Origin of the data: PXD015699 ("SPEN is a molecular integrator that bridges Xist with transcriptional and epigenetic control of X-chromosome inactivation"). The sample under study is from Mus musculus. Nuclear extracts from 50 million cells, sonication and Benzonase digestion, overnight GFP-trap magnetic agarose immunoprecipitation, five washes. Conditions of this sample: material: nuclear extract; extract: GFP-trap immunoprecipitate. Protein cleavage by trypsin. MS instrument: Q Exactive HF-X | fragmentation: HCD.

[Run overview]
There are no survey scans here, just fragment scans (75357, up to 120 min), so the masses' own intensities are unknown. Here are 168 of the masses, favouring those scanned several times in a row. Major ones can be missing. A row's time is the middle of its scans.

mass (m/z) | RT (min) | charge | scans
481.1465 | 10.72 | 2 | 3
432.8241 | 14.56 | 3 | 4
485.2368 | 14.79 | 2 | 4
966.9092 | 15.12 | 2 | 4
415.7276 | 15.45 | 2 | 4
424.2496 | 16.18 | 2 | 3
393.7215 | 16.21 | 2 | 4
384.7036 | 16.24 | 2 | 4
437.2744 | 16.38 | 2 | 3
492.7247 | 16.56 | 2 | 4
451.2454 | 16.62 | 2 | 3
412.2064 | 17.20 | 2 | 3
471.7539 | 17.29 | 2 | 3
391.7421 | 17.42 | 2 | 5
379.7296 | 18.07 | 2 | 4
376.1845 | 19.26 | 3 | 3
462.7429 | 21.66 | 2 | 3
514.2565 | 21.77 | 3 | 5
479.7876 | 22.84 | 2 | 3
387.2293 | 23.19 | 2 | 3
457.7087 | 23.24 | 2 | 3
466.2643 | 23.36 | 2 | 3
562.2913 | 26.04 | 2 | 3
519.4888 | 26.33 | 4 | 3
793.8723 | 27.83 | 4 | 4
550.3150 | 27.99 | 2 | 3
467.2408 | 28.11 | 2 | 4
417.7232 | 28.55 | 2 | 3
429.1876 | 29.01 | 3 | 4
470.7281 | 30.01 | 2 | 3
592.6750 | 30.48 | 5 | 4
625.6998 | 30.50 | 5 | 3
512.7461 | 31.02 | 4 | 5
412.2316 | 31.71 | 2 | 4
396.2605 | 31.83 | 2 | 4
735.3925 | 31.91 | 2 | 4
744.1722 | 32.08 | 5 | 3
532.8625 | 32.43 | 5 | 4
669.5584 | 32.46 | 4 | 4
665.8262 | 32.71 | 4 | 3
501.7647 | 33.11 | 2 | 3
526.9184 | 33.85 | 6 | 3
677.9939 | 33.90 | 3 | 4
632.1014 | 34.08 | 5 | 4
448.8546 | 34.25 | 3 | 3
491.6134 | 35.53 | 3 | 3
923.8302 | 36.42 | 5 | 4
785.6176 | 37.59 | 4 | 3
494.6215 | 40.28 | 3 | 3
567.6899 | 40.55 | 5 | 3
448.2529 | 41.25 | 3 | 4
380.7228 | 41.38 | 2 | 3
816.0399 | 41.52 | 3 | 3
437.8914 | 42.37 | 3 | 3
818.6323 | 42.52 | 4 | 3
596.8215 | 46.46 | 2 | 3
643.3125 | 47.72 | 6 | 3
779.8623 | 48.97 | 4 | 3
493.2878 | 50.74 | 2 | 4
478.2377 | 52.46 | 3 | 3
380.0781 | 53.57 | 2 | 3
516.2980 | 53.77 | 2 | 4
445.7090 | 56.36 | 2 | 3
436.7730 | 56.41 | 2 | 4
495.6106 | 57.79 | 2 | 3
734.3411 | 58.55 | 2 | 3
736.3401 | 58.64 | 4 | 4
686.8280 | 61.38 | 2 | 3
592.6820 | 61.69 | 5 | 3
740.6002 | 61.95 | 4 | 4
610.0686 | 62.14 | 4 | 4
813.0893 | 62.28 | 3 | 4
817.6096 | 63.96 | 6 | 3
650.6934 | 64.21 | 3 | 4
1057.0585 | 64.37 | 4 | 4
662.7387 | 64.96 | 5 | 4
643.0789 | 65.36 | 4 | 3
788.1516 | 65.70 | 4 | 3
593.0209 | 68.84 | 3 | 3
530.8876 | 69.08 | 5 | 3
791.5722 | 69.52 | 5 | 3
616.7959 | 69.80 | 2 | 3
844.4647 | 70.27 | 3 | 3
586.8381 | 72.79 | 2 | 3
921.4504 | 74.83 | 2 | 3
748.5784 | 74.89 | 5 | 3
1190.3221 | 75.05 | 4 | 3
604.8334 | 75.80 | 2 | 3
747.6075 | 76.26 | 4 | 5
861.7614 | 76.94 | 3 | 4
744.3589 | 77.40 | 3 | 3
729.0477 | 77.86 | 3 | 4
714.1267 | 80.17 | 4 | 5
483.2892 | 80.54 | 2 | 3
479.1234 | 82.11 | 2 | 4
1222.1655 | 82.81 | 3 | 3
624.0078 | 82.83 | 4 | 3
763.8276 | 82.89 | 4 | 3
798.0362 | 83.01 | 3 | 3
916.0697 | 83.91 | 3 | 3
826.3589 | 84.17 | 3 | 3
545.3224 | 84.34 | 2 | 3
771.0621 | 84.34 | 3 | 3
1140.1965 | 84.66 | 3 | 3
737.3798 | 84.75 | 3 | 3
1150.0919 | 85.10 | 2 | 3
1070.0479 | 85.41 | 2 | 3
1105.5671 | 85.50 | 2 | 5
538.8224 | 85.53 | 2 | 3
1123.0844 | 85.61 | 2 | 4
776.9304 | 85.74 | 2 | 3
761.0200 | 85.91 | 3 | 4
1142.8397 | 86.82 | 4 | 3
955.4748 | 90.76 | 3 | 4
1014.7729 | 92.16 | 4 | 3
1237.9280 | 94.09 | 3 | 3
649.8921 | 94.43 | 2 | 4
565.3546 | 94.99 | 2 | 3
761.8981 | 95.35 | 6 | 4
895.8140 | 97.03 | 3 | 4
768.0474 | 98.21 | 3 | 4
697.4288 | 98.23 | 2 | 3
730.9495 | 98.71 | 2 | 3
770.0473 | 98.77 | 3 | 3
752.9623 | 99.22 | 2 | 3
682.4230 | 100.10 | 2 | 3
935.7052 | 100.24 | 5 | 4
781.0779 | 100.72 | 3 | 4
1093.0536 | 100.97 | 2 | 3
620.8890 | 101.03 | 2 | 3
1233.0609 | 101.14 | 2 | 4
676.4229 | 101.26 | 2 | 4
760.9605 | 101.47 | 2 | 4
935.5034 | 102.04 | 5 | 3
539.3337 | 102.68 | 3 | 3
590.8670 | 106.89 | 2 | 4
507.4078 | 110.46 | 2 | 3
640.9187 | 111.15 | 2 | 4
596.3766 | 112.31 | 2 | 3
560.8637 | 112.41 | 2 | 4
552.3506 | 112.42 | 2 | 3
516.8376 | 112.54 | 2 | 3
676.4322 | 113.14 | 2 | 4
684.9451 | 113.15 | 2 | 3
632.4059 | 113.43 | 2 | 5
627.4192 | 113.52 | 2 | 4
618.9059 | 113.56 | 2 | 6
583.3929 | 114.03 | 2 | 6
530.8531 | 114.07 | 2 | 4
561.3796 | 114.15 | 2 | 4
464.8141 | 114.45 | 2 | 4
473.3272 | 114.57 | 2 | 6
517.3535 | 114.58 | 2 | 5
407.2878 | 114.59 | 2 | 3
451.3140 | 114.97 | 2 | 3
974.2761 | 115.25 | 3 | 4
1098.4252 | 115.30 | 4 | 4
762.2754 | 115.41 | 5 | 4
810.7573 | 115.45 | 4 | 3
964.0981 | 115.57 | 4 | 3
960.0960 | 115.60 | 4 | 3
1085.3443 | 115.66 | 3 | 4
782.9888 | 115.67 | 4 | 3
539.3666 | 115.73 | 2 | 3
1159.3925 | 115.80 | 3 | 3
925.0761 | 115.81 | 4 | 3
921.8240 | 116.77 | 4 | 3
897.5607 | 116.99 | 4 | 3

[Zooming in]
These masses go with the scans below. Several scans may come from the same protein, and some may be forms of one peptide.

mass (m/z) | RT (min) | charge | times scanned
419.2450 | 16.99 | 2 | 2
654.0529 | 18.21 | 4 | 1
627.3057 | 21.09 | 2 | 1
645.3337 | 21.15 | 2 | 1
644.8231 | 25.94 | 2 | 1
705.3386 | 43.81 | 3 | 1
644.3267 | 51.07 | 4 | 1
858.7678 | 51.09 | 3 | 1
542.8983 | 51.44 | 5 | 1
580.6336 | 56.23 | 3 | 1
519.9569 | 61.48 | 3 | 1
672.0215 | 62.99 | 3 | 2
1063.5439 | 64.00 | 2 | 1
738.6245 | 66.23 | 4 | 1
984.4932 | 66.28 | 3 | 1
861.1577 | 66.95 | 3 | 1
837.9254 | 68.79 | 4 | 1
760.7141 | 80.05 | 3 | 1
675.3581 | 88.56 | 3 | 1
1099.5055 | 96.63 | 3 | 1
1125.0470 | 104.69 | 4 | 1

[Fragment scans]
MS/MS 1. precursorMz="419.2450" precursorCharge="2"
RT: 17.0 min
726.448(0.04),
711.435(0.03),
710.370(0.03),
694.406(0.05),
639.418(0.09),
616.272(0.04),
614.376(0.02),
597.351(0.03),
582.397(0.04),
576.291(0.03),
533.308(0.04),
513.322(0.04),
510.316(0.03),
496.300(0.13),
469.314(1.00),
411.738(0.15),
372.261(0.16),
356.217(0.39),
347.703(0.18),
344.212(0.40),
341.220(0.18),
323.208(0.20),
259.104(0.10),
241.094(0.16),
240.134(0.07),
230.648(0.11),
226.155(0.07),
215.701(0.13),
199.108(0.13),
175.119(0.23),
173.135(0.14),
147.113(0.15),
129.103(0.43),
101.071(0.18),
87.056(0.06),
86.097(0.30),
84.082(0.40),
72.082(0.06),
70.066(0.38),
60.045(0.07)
Shortlist:
#1 [Gln->pyro-Glu]-QKEKPPK	high
Protein: Uncharacterized protein (B230207O21Rik, Q3USU8)
Annotated peaks:
immonium P: 70.07
immonium K-NH3: 84.08
immonium Q: 101.07
y_1-H2O: 129.10
y_1: 147.11
y_2-H2O: 226.16
b_2: 240.13
y_3-H2O: 323.21
y_3: 341.22
y_4: 469.31
y_6: 726.45

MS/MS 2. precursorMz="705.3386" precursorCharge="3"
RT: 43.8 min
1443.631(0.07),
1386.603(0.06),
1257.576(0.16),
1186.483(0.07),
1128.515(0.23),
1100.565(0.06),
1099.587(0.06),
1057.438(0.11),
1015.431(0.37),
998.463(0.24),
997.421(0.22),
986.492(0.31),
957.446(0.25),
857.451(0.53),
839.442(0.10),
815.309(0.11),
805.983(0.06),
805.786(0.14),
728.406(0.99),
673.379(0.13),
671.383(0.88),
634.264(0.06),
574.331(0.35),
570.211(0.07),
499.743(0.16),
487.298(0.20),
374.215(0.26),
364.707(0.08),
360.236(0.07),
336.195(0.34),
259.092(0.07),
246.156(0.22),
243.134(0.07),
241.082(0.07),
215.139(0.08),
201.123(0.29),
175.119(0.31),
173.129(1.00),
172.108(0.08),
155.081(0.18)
Shortlist:
#1 SLSTEDHSSALEEGPSLQAR	high
Protein: DNA annealing helicase and endonuclease ZRANB3 (Zranb3, Q6NZP1)
Annotated peaks:
internal GP: 155.08
a_2: 173.13
y_1: 175.12
b_2: 201.12
internal LE-CO: 215.14
internal EE-H2O: 241.08
internal LE: 243.13
y_2: 246.16
internal EE: 259.09
y_6^2+: 336.20
y_7^2+: 364.71
y_3: 374.22
y_4: 487.30
y_5: 574.33
y_6: 671.38
y_7: 728.41
y_8-H2O: 839.44
y_8: 857.45
y_18^2+: 957.45
y_9: 986.49
b_10-H2O: 997.42
b_10: 1015.43
b_11: 1128.52
b_13: 1386.60
b_14: 1443.63

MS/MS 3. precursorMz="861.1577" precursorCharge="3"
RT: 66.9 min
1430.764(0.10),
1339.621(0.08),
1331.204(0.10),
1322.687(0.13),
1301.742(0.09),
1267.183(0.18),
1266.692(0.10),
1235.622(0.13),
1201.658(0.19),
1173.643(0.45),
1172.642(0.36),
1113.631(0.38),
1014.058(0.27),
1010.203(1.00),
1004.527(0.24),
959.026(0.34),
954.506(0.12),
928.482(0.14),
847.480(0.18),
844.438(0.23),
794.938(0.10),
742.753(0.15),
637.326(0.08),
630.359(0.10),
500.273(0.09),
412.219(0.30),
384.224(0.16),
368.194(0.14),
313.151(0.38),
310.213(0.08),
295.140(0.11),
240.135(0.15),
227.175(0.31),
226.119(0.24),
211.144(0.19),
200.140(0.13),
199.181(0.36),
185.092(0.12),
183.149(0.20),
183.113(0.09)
Shortlist:
#1 LLEPLVTQVTTLVNTNSKGPSNKK	low
Protein: Catenin alpha-1 (Ctnna1, P26231), if the peptide is right
Annotated peaks:
a_2: 199.18
b_2: 227.18
y_6: 630.36
y_21^3+: 742.75
y_15^2+: 794.94
y_18^2+: 959.03
y_21^2+: 1113.63
Apparently also in the isolation window: SPQVPAAQQMLNFPEKNKEKPIDLQNFGLR (4+), giving b_2 185.09, b_3 313.15, b_4 412.22, y_7 847.48, y_10 1172.64

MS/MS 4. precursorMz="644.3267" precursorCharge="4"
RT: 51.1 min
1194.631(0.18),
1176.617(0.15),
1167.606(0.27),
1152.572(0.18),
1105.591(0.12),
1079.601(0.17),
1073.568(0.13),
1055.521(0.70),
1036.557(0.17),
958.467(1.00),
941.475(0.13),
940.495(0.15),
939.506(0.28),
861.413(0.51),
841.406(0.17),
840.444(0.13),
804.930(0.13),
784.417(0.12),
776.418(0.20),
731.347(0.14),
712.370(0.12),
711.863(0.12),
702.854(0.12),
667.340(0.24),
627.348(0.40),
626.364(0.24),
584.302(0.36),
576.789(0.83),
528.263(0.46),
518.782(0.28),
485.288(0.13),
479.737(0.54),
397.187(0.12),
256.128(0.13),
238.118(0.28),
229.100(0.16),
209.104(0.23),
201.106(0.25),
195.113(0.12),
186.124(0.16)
Shortlist:
#1 MPPAPSHPVGPVPSAPPPPEQMQTK	fairly high
Protein: SEC24 homolog B, COPII coat complex component (Sec24b, Q80ZX0)
Annotated peaks:
internal PP: 195.11
a_2: 201.11
b_2: 229.10
internal APS-H2O: 238.12
internal APS: 256.13
b_4: 397.19
y_8^2+: 479.74
y_9^2+: 528.26
y_10^2+: 576.79
b_12^2+: 584.30
b_14-H2O^2+: 667.34
b_15-H2O^2+: 702.85
b_15^2+: 711.86
b_15^2+ iso1: 712.37
y_7: 861.41
y_8: 958.47
y_9: 1055.52
y_10: 1152.57
b_12: 1167.61

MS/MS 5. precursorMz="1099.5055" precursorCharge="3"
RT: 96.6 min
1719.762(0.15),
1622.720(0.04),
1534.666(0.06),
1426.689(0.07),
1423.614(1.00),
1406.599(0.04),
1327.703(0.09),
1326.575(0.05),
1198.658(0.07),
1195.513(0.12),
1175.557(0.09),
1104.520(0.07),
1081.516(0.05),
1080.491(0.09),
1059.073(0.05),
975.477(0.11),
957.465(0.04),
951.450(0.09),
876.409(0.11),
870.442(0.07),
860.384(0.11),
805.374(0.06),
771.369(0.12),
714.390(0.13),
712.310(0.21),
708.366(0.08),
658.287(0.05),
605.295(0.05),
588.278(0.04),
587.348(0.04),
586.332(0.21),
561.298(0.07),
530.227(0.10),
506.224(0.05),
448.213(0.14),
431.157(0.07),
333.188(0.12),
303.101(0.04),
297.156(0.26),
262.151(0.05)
Shortlist:
#1 FTEQVEAAVEALSSDPAQPMDENEFIDASR	high
Protein: Catenin alpha-1 (Ctnna1, P26231)
Annotated peaks:
y_2: 262.15
internal PAQ: 297.16
y_3: 333.19
y_4: 448.21
b_4: 506.22
y_5: 561.30
b_5: 605.30
y_6: 708.37
y_12^2+: 712.31
b_7: 805.37
y_15^2+: 860.38
b_8: 876.41
y_8: 951.45
b_9-H2O: 957.47
b_9: 975.48
y_9: 1080.49
b_10: 1104.52
b_11: 1175.56
y_10: 1195.51
y_12-NH3: 1406.60
y_12: 1423.61
y_14: 1622.72
y_15: 1719.76

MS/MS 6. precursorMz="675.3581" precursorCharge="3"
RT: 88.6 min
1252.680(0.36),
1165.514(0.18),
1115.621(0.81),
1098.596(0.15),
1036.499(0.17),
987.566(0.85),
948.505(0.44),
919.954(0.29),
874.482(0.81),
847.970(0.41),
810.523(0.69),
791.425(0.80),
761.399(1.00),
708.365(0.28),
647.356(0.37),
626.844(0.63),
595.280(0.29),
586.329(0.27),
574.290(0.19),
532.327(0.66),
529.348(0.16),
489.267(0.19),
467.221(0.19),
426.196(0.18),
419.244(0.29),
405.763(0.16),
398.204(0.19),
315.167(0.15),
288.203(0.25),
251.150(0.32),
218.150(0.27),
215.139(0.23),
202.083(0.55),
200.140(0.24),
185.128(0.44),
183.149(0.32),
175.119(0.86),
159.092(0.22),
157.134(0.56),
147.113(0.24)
Shortlist:
#1 GASNLSELHQLLNDIMIR	high
Protein: DNA annealing helicase and endonuclease ZRANB3 (Zranb3, Q6NZP1)
Annotated peaks:
y_1: 175.12
internal SN: 202.08
internal LH: 251.15
y_2: 288.20
internal SNL: 315.17
y_3: 419.24
b_5-NH3: 426.20
y_4: 532.33
y_10^2+: 626.84
y_5: 647.36
y_6: 761.40
y_13^2+: 791.43
y_14^2+: 847.97
y_7: 874.48
y_16^2+: 948.51
y_8: 987.57
y_9-NH3: 1098.60
y_9: 1115.62
y_10: 1252.68

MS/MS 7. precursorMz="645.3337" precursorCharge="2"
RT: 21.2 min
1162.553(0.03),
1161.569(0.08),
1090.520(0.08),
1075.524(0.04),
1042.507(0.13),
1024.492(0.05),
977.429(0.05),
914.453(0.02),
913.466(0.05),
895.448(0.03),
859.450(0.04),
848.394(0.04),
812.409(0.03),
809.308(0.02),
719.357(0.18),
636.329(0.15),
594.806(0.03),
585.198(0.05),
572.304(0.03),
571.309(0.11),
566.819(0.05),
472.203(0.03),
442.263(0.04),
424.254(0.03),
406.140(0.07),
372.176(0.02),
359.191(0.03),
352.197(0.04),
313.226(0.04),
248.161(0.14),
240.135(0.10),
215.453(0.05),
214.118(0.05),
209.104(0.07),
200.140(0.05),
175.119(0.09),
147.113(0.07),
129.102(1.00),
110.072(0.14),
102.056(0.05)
Shortlist:
#1 KALEEPGSTEKT	high
Protein: MKIAA3013 protein (Scaf11, Q6ZPE9)
Annotated peaks:
y_1-H2O: 102.06
b_2: 200.14
y_2: 248.16
b_3: 313.23
y_3-H2O: 359.19
internal LEE: 372.18
b_4-H2O: 424.25
b_4: 442.26
internal PGSTE: 472.20
b_5: 571.31
precursor-H2O^2+: 636.33
y_7: 719.36
b_8: 812.41
y_8: 848.39
b_9-H2O: 895.45
b_9: 913.47
y_9: 977.43
b_10-H2O: 1024.49
b_10: 1042.51
y_10: 1090.52
y_11: 1161.57

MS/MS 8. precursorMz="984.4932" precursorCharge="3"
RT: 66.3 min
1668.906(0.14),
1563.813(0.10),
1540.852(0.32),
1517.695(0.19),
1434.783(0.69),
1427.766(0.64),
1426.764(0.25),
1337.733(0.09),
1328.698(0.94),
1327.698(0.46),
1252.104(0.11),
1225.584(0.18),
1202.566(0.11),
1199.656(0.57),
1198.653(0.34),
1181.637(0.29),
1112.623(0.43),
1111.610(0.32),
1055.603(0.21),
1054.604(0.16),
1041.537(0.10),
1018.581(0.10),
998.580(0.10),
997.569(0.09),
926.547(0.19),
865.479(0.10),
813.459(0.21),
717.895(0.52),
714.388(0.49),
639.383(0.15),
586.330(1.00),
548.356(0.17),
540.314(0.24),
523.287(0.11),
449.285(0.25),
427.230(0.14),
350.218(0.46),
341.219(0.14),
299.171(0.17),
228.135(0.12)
Shortlist:
#1 VIHVVTSEMDNYEPGVYTEKVLEATK	fairly high
Protein: Catenin alpha-1 (Ctnna1, P26231)
Annotated peaks:
b_3: 350.22
b_4: 449.29
b_5: 548.36
y_13^2+: 717.90
b_8: 865.48
y_9: 1018.58
y_10: 1181.64
y_21^2+: 1202.57
b_11: 1225.58
y_22^2+: 1252.10
y_12: 1337.73
y_13: 1434.78
b_13: 1517.70
y_14: 1563.81

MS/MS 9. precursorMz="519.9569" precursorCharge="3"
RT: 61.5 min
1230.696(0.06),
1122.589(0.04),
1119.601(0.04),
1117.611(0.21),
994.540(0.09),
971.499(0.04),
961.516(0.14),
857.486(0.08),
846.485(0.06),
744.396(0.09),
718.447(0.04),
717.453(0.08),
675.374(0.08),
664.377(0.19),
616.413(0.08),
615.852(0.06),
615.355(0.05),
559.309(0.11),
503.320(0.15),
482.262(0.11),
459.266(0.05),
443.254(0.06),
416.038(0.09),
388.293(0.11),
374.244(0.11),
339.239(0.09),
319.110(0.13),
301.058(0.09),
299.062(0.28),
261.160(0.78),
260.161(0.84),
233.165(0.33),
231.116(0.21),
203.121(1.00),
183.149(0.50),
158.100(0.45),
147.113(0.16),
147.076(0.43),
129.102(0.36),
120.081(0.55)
Shortlist:
#1 MVPLGVDETIDKLK	high
Protein: Bromodomain-containing protein 1 (Brd1, G5E8P1)
Annotated peaks:
y_1-H2O: 129.10
y_1: 147.11
a_2: 203.12
b_2: 231.12
y_3: 388.29
y_12^3+: 443.25
internal PLGVD: 482.26
y_4: 503.32
y_10^2+: 559.31
y_11^2+: 615.85
y_12^2+: 664.38
y_6: 717.45
y_7: 846.49
y_8: 961.52
y_10: 1117.61
y_11: 1230.70

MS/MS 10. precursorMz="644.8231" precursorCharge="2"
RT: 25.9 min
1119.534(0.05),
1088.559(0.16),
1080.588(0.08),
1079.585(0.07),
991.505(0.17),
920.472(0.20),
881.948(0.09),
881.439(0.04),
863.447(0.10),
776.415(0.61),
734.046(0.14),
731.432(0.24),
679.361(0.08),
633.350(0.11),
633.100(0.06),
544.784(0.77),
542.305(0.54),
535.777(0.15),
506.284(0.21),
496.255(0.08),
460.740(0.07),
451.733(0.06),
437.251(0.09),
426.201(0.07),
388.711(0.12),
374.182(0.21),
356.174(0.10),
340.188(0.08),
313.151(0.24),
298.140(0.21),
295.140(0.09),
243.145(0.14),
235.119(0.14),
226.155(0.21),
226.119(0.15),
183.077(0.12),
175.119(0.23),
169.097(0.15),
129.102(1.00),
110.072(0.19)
Shortlist:
#1 [Acetyl]-SAPAGSPHPAAGAR	high
Protein: SEC24 homolog B, COPII coat complex component (Sec24b, Q80ZX0)
Annotated peaks:
immonium H: 110.07
internal AP: 169.10
y_1: 175.12
b_2-H2O: 183.08
internal PAG: 226.12
internal PH: 235.12
b_3: 298.14
internal PAGS: 313.15
y_7^2+: 340.19
y_8^2+: 388.71
b_5: 426.20
y_10-H2O^2+: 451.73
y_10^2+: 460.74
y_11^2+: 496.26
y_12-H2O^2+: 535.78
y_6: 542.31
y_12^2+: 544.78
y_7: 679.36
y_8: 776.42
y_9: 863.45
y_10: 920.47
y_11: 991.51
y_12: 1088.56

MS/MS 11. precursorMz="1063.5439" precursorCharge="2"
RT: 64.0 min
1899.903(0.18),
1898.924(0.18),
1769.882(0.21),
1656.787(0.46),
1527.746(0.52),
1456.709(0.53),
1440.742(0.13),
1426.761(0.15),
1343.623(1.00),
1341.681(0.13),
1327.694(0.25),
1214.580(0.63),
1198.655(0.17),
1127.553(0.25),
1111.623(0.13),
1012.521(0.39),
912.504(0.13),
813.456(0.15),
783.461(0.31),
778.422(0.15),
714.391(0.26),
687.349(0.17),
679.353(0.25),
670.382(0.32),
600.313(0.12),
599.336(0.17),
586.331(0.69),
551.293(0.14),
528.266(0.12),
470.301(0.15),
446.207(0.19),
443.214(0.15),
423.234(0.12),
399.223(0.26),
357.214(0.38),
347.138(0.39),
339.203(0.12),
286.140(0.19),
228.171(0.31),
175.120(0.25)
Shortlist:
#1 VKEIEAIESDSFVQQTFR	high
Protein: Serine/Arginine-related protein 53 (Rsrc1, Q9DBU6)
Annotated peaks:
y_1: 175.12
b_2: 228.17
b_3-H2O: 339.20
b_3: 357.21
y_3: 423.23
internal EIEA: 443.21
b_4: 470.30
y_4: 551.29
b_5: 599.34
b_6: 670.38
y_5: 679.35
y_6: 778.42
b_7: 783.46
b_8: 912.50
y_8: 1012.52
y_9: 1127.55
y_10: 1214.58
y_11: 1343.62
y_12: 1456.71
y_13: 1527.75
y_14: 1656.79
y_15: 1769.88
y_16: 1898.92

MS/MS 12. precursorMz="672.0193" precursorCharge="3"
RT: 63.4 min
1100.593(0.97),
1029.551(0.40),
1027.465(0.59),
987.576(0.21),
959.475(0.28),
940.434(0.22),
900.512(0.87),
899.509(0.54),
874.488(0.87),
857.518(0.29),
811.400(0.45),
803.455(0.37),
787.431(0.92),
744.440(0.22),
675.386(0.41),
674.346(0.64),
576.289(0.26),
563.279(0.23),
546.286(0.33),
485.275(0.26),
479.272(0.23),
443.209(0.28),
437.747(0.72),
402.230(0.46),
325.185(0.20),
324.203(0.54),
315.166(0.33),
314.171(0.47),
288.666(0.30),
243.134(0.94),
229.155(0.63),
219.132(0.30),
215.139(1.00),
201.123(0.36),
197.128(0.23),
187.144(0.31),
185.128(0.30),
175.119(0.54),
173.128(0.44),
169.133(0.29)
Shortlist:
#1 KHVNPVQALSEFKAMDSI	high
Protein: Catenin alpha-1 (Ctnna1, P26231)
Annotated peaks:
y_2-H2O: 201.12
y_2: 219.13
b_5^2+: 288.67
internal PVQ: 325.19
b_7^2+: 402.23
b_8^2+: 437.75
b_4: 479.27
b_6: 675.39
b_7: 803.46
y_7: 811.40
b_8: 874.49
y_8: 940.43
b_9: 987.58
y_9: 1027.47

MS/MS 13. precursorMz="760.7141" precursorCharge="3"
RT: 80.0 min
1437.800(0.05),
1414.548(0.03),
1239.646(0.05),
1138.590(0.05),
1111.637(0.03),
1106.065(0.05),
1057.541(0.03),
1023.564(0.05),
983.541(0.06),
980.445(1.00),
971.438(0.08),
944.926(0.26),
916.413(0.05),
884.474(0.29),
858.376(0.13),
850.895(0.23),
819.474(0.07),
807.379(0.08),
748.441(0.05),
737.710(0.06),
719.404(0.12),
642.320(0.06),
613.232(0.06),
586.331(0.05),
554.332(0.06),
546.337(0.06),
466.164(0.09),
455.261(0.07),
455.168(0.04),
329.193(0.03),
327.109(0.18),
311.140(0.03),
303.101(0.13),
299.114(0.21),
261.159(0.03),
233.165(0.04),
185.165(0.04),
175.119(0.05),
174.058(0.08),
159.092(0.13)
Shortlist:
#1 [Acetyl]-MEYFMVPTQKVPSLQHFR	high
Protein: Activator protein 4 (Tfap4, Q9JIZ5)
Annotated peaks:
b_1: 174.06
y_1: 175.12
b_2: 303.10
internal PTQK: 455.26
b_3: 466.16
internal PTQKV: 554.33
b_4: 613.23
y_12^2+: 719.40
y_7: 884.47
y_8: 983.54
y_9: 1111.64
y_12: 1437.80

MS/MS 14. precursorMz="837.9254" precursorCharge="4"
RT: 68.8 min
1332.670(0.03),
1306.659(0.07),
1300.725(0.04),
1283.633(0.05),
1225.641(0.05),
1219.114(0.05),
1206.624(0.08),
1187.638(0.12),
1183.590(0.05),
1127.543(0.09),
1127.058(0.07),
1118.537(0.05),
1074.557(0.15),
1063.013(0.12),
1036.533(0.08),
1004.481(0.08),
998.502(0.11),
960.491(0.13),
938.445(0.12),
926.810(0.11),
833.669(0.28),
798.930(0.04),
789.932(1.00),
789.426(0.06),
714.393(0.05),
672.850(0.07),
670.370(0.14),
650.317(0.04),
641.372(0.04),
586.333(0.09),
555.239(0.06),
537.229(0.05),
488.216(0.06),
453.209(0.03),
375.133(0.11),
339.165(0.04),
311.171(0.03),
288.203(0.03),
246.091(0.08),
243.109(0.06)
Shortlist:
#1 QNLDTIVQAIQHIEGTQDKQELEEEQRR	fairly high
Protein: Activator protein 4 (Tfap4, Q9JIZ5)
Annotated peaks:
b_2: 243.11
b_3-NH3: 339.17
b_4-H2O: 453.21
b_5-NH3: 555.24
y_10^2+: 672.85
precursor-NH3^4+: 833.67
y_25^3+: 998.50
y_17^2+: 1063.01
y_18-NH3^2+: 1118.54
y_18^2+: 1127.06
y_19^2+: 1183.59
y_20^2+: 1219.11
y_22^2+: 1332.67

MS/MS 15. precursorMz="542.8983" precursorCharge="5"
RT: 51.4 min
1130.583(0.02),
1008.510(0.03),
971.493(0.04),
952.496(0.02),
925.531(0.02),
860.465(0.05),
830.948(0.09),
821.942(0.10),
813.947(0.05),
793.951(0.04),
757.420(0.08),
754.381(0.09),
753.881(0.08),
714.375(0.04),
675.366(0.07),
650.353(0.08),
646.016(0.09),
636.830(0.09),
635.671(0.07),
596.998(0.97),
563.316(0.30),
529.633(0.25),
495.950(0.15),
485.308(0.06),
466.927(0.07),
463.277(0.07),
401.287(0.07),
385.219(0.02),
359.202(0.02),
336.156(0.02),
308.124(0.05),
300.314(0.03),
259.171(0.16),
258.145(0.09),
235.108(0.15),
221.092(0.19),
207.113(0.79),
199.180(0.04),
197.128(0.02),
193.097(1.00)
Shortlist:
#1 IDRLTDEGAIHVNDRVVPQPPLQK	fairly high
Protein: SEC24 homolog B, COPII coat complex component (Sec24b, Q80ZX0)
Annotated peaks:
y_2-NH3: 258.15
b_3: 385.22
y_4: 485.31
b_6: 714.38
y_14^2+: 813.95
y_17-H2O^2+: 925.53
b_17^2+: 952.50
b_9: 971.49

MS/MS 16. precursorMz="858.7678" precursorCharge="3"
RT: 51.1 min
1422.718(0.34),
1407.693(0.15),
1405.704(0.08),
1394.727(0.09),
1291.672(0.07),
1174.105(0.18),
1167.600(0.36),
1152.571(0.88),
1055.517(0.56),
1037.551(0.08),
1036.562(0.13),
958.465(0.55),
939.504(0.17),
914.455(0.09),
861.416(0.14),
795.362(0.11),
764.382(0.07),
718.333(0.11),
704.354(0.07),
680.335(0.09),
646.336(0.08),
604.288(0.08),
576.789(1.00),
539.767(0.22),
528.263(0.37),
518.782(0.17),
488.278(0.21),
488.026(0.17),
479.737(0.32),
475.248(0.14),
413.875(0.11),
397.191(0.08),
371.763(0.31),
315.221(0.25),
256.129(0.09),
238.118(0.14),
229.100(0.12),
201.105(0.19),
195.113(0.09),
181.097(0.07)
Same neutral mass as scan 4, in a different charge state and at about the same time. Shared peaks include that scan's b_12, y_7, y_8, y_8^2+, y_9, y_9^2+, y_10 and y_10^2+.
Shortlist:
#1 MPPAPSHPVGPVPSAPPPPEQMQTK	fairly high
Protein: SEC24 homolog B, COPII coat complex component (Sec24b, Q80ZX0)
Annotated peaks:
internal PP: 195.11
a_2: 201.11
b_2: 229.10
internal APS-H2O: 238.12
internal APS: 256.13
b_4: 397.19
y_8^2+: 479.74
y_9^2+: 528.26
y_10^2+: 576.79
y_13^2+: 704.35
b_7: 718.33
y_7: 861.42
b_9: 914.46
y_8: 958.47
y_9: 1055.52
y_10: 1152.57
b_12: 1167.60
a_15: 1394.73
y_13: 1407.69
b_15: 1422.72

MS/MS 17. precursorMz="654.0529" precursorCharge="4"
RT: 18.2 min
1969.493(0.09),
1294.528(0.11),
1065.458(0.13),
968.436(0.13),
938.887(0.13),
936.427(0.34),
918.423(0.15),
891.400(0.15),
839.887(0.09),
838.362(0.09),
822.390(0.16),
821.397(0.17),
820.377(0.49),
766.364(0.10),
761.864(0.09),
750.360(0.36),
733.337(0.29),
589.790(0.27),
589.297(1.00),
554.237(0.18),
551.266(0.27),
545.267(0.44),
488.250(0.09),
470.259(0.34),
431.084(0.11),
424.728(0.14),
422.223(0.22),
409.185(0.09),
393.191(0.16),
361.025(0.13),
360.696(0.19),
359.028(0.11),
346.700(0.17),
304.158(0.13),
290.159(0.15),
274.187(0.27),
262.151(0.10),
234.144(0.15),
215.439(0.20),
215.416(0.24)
Shortlist:
#1 AAGRNHLQDNNKNDEDAAQESTSK	fairly high
Protein: DNA annealing helicase and endonuclease ZRANB3 (Zranb3, Q6NZP1)
Annotated peaks:
y_2: 234.14
b_6^2+: 304.16
b_7^2+: 360.70
y_4: 422.22
b_8^2+: 424.73
y_5: 551.27
b_6-H2O: 589.30
y_7-NH3: 733.34
y_7: 750.36
b_14-NH3^2+: 766.36
y_8: 821.40
y_9-H2O: 918.42
y_9: 936.43
y_17-NH3^2+: 938.89
y_10: 1065.46
y_12: 1294.53

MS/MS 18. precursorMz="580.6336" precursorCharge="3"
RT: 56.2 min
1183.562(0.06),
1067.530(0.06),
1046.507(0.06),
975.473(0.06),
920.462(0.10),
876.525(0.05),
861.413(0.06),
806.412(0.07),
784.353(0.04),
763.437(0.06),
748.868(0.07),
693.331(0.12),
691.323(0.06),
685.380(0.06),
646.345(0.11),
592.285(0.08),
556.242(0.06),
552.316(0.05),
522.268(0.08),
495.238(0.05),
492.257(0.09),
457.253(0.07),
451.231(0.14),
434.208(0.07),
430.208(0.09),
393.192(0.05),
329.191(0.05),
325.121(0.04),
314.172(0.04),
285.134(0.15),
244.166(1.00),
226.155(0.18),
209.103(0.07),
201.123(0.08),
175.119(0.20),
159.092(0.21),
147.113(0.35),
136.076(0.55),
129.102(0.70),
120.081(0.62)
Shortlist:
#1 [Acetyl]-TAVHAGNINFKWDPK	high
Protein: Catenin alpha-1 (Ctnna1, P26231)
Annotated peaks:
immonium F: 120.08
y_1-H2O: 129.10
y_1: 147.11
immonium W: 159.09
internal HA: 209.10
y_2-H2O: 226.16
y_2: 244.17
b_3: 314.17
internal KWD: 430.21
b_4: 451.23
b_5: 522.27
b_7: 693.33
b_13^2+: 748.87
b_8: 806.41
b_9: 920.46
b_10: 1067.53

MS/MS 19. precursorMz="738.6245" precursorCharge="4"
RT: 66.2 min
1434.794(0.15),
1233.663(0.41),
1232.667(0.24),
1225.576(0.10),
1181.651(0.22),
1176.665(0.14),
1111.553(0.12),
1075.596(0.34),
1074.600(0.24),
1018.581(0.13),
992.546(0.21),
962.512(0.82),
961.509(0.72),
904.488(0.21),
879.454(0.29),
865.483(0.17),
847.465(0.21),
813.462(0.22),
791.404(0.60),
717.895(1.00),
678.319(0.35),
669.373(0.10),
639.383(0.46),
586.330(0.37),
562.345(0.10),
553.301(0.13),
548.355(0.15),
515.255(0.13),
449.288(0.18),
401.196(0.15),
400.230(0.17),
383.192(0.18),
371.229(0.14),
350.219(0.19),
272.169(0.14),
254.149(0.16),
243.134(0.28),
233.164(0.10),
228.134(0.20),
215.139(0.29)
The same neutral mass as scan 8, in a different charge state and at about the same time. The peaks in common include scan 8's b_4, b_5, b_8, b_11, y_9, y_10, y_13 and y_13^2+.
Shortlist:
#1 VIHVVTSEMDNYEPGVYTEKVLEATK	fairly high
Protein: Catenin alpha-1 (Ctnna1, P26231)
Annotated peaks:
internal PGV: 254.15
b_3: 350.22
internal EPGV: 383.19
b_4: 449.29
b_5: 548.36
y_12^2+: 669.37
y_13^2+: 717.90
b_8-H2O: 847.47
b_8: 865.48
y_9: 1018.58
b_10: 1111.55
y_10: 1181.65
b_11: 1225.58
y_13: 1434.79
Apparently also in the isolation window: IEGTLGILYDQPR (2+), giving b_2 243.13, y_3 400.23, y_4 515.26, y_5 678.32, y_6 791.40, y_7 904.49, y_8 961.51, y_9 1074.60, y_11 1232.67

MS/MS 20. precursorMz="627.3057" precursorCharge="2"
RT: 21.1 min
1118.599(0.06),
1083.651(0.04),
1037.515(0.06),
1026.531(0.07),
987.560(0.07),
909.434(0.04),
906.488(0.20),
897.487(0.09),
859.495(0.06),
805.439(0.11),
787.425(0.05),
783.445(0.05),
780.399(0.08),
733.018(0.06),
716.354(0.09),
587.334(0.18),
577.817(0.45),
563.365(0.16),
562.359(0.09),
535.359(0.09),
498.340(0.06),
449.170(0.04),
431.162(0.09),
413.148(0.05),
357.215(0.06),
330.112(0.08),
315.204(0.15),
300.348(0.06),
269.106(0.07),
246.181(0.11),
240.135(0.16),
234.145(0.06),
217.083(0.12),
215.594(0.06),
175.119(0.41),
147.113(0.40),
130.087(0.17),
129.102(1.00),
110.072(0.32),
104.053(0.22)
Shortlist:
#1 ESMTQDSSLKK	high
Protein: DNA annealing helicase and endonuclease ZRANB3 (Zranb3, Q6NZP1)
Annotated peaks:
immonium M: 104.05
y_1-H2O: 129.10
y_1-NH3: 130.09
y_1: 147.11
b_2: 217.08
b_3-H2O: 330.11
b_4-H2O: 431.16
b_4: 449.17
y_5: 562.36
y_7-H2O: 787.43
y_7: 805.44
y_8: 906.49
y_9: 1037.52

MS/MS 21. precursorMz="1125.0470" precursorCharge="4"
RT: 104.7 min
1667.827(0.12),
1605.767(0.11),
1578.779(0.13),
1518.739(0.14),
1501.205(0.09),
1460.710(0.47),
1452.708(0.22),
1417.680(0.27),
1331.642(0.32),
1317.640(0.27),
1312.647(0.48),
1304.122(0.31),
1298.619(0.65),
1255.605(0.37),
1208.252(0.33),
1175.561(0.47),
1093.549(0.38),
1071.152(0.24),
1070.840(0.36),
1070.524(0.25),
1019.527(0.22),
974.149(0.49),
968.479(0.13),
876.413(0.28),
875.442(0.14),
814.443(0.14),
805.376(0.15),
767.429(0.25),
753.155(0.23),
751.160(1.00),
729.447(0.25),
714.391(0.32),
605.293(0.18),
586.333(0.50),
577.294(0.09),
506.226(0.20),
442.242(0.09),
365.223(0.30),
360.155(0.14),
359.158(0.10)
Compared with scan 5, this peptide measures about 1200.66 Da heavier. Shared peaks include scan 5's b_4, b_5, b_7, b_8 and b_11. Moved by the same mass, divided by the ion's charge: that scan's y_12^2+ to 1312.65 (y_22^2+ here), y_15^2+ to 1460.71 (y_25^2+ here).
Shortlist:
#1 FTEQVEAAVEALSSDPAQPMDENEFIDASRLVYDGIRDIR	fairly high
Protein: Catenin alpha-1 (Ctnna1, P26231)
Annotated peaks:
internal TEQ: 359.16
b_3-H2O: 360.16
y_6^2+: 365.22
internal DGIR: 442.24
b_4: 506.23
b_5: 605.29
y_6: 729.45
y_13^2+: 767.43
b_7: 805.38
y_22^3+: 875.44
b_8: 876.41
y_25^3+: 974.15
y_28^3+: 1070.52
b_11: 1175.56
y_21-NH3^2+: 1255.61
y_22-NH3^2+: 1304.12
y_22^2+: 1312.65
y_25^2+: 1460.71

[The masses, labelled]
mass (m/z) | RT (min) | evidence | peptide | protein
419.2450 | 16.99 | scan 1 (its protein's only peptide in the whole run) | [Gln->pyro-Glu]-QKEKPPK | Uncharacterized protein (Q3USU8) (rests on one peptide)
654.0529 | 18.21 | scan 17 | AAGRNHLQDNNKNDEDAAQESTSK | Zranb3
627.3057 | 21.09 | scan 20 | ESMTQDSSLKK | Zranb3
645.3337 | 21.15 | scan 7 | KALEEPGSTEKT | Scaf11
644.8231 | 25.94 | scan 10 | [Acetyl]-SAPAGSPHPAAGAR | Sec24b
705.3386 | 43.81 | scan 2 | SLSTEDHSSALEEGPSLQAR | Zranb3
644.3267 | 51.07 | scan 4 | MPPAPSHPVGPVPSAPPPPEQMQTK | Sec24b
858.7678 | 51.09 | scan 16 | MPPAPSHPVGPVPSAPPPPEQMQTK | Sec24b
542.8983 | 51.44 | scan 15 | IDRLTDEGAIHVNDRVVPQPPLQK | Sec24b
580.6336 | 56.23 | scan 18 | [Acetyl]-TAVHAGNINFKWDPK | Ctnna1
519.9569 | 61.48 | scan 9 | MVPLGVDETIDKLK | Brd1
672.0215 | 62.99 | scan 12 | KHVNPVQALSEFKAMDSI | Ctnna1
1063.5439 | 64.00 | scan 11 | VKEIEAIESDSFVQQTFR | Rsrc1
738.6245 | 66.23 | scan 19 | VIHVVTSEMDNYEPGVYTEKVLEATK | Ctnna1
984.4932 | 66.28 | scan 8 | VIHVVTSEMDNYEPGVYTEKVLEATK | Ctnna1
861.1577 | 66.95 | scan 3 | LLEPLVTQVTTLVNTNSKGPSNKK (uncertain) | Ctnna1, if the peptide is right
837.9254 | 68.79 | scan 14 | QNLDTIVQAIQHIEGTQDKQELEEEQRR | Tfap4
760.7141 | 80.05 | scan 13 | [Acetyl]-MEYFMVPTQKVPSLQHFR | Tfap4
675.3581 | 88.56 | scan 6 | GASNLSELHQLLNDIMIR | Zranb3
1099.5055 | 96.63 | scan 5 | FTEQVEAAVEALSSDPAQPMDENEFIDASR | Ctnna1
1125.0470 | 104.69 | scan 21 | FTEQVEAAVEALSSDPAQPMDENEFIDASRLVYDGIRDIR | Ctnna1

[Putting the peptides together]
- Scans 2, 6, 17 and 20: 4 peptides of DNA annealing helicase and endonuclease ZRANB3 (Zranb3, Q6NZP1). These scans cover residues 238-255, 578-597, 647-670 and 854-864 of its 1069 residues.
- Scans 4, 10, 15 and 16: 3 peptides of SEC24 homolog B, COPII coat complex component (Sec24b, Q80ZX0). These scans cover residues 2-15, 315-339 and 1107-1130 of its 1251 residues.
- Scans 5, 8, 12, 18, 19 and 21: 5 peptides of Catenin alpha-1 (Ctnna1, P26231). These scans cover residues 2-16, 552-577, 587-626 and 889-906 of its 906 residues. Scan 3 may belong here too.
- Scans 13 and 14: 2 peptides of Activator protein 4 (Tfap4, Q9JIZ5). These scans cover residues 1-18 and 267-294 of its 338 residues.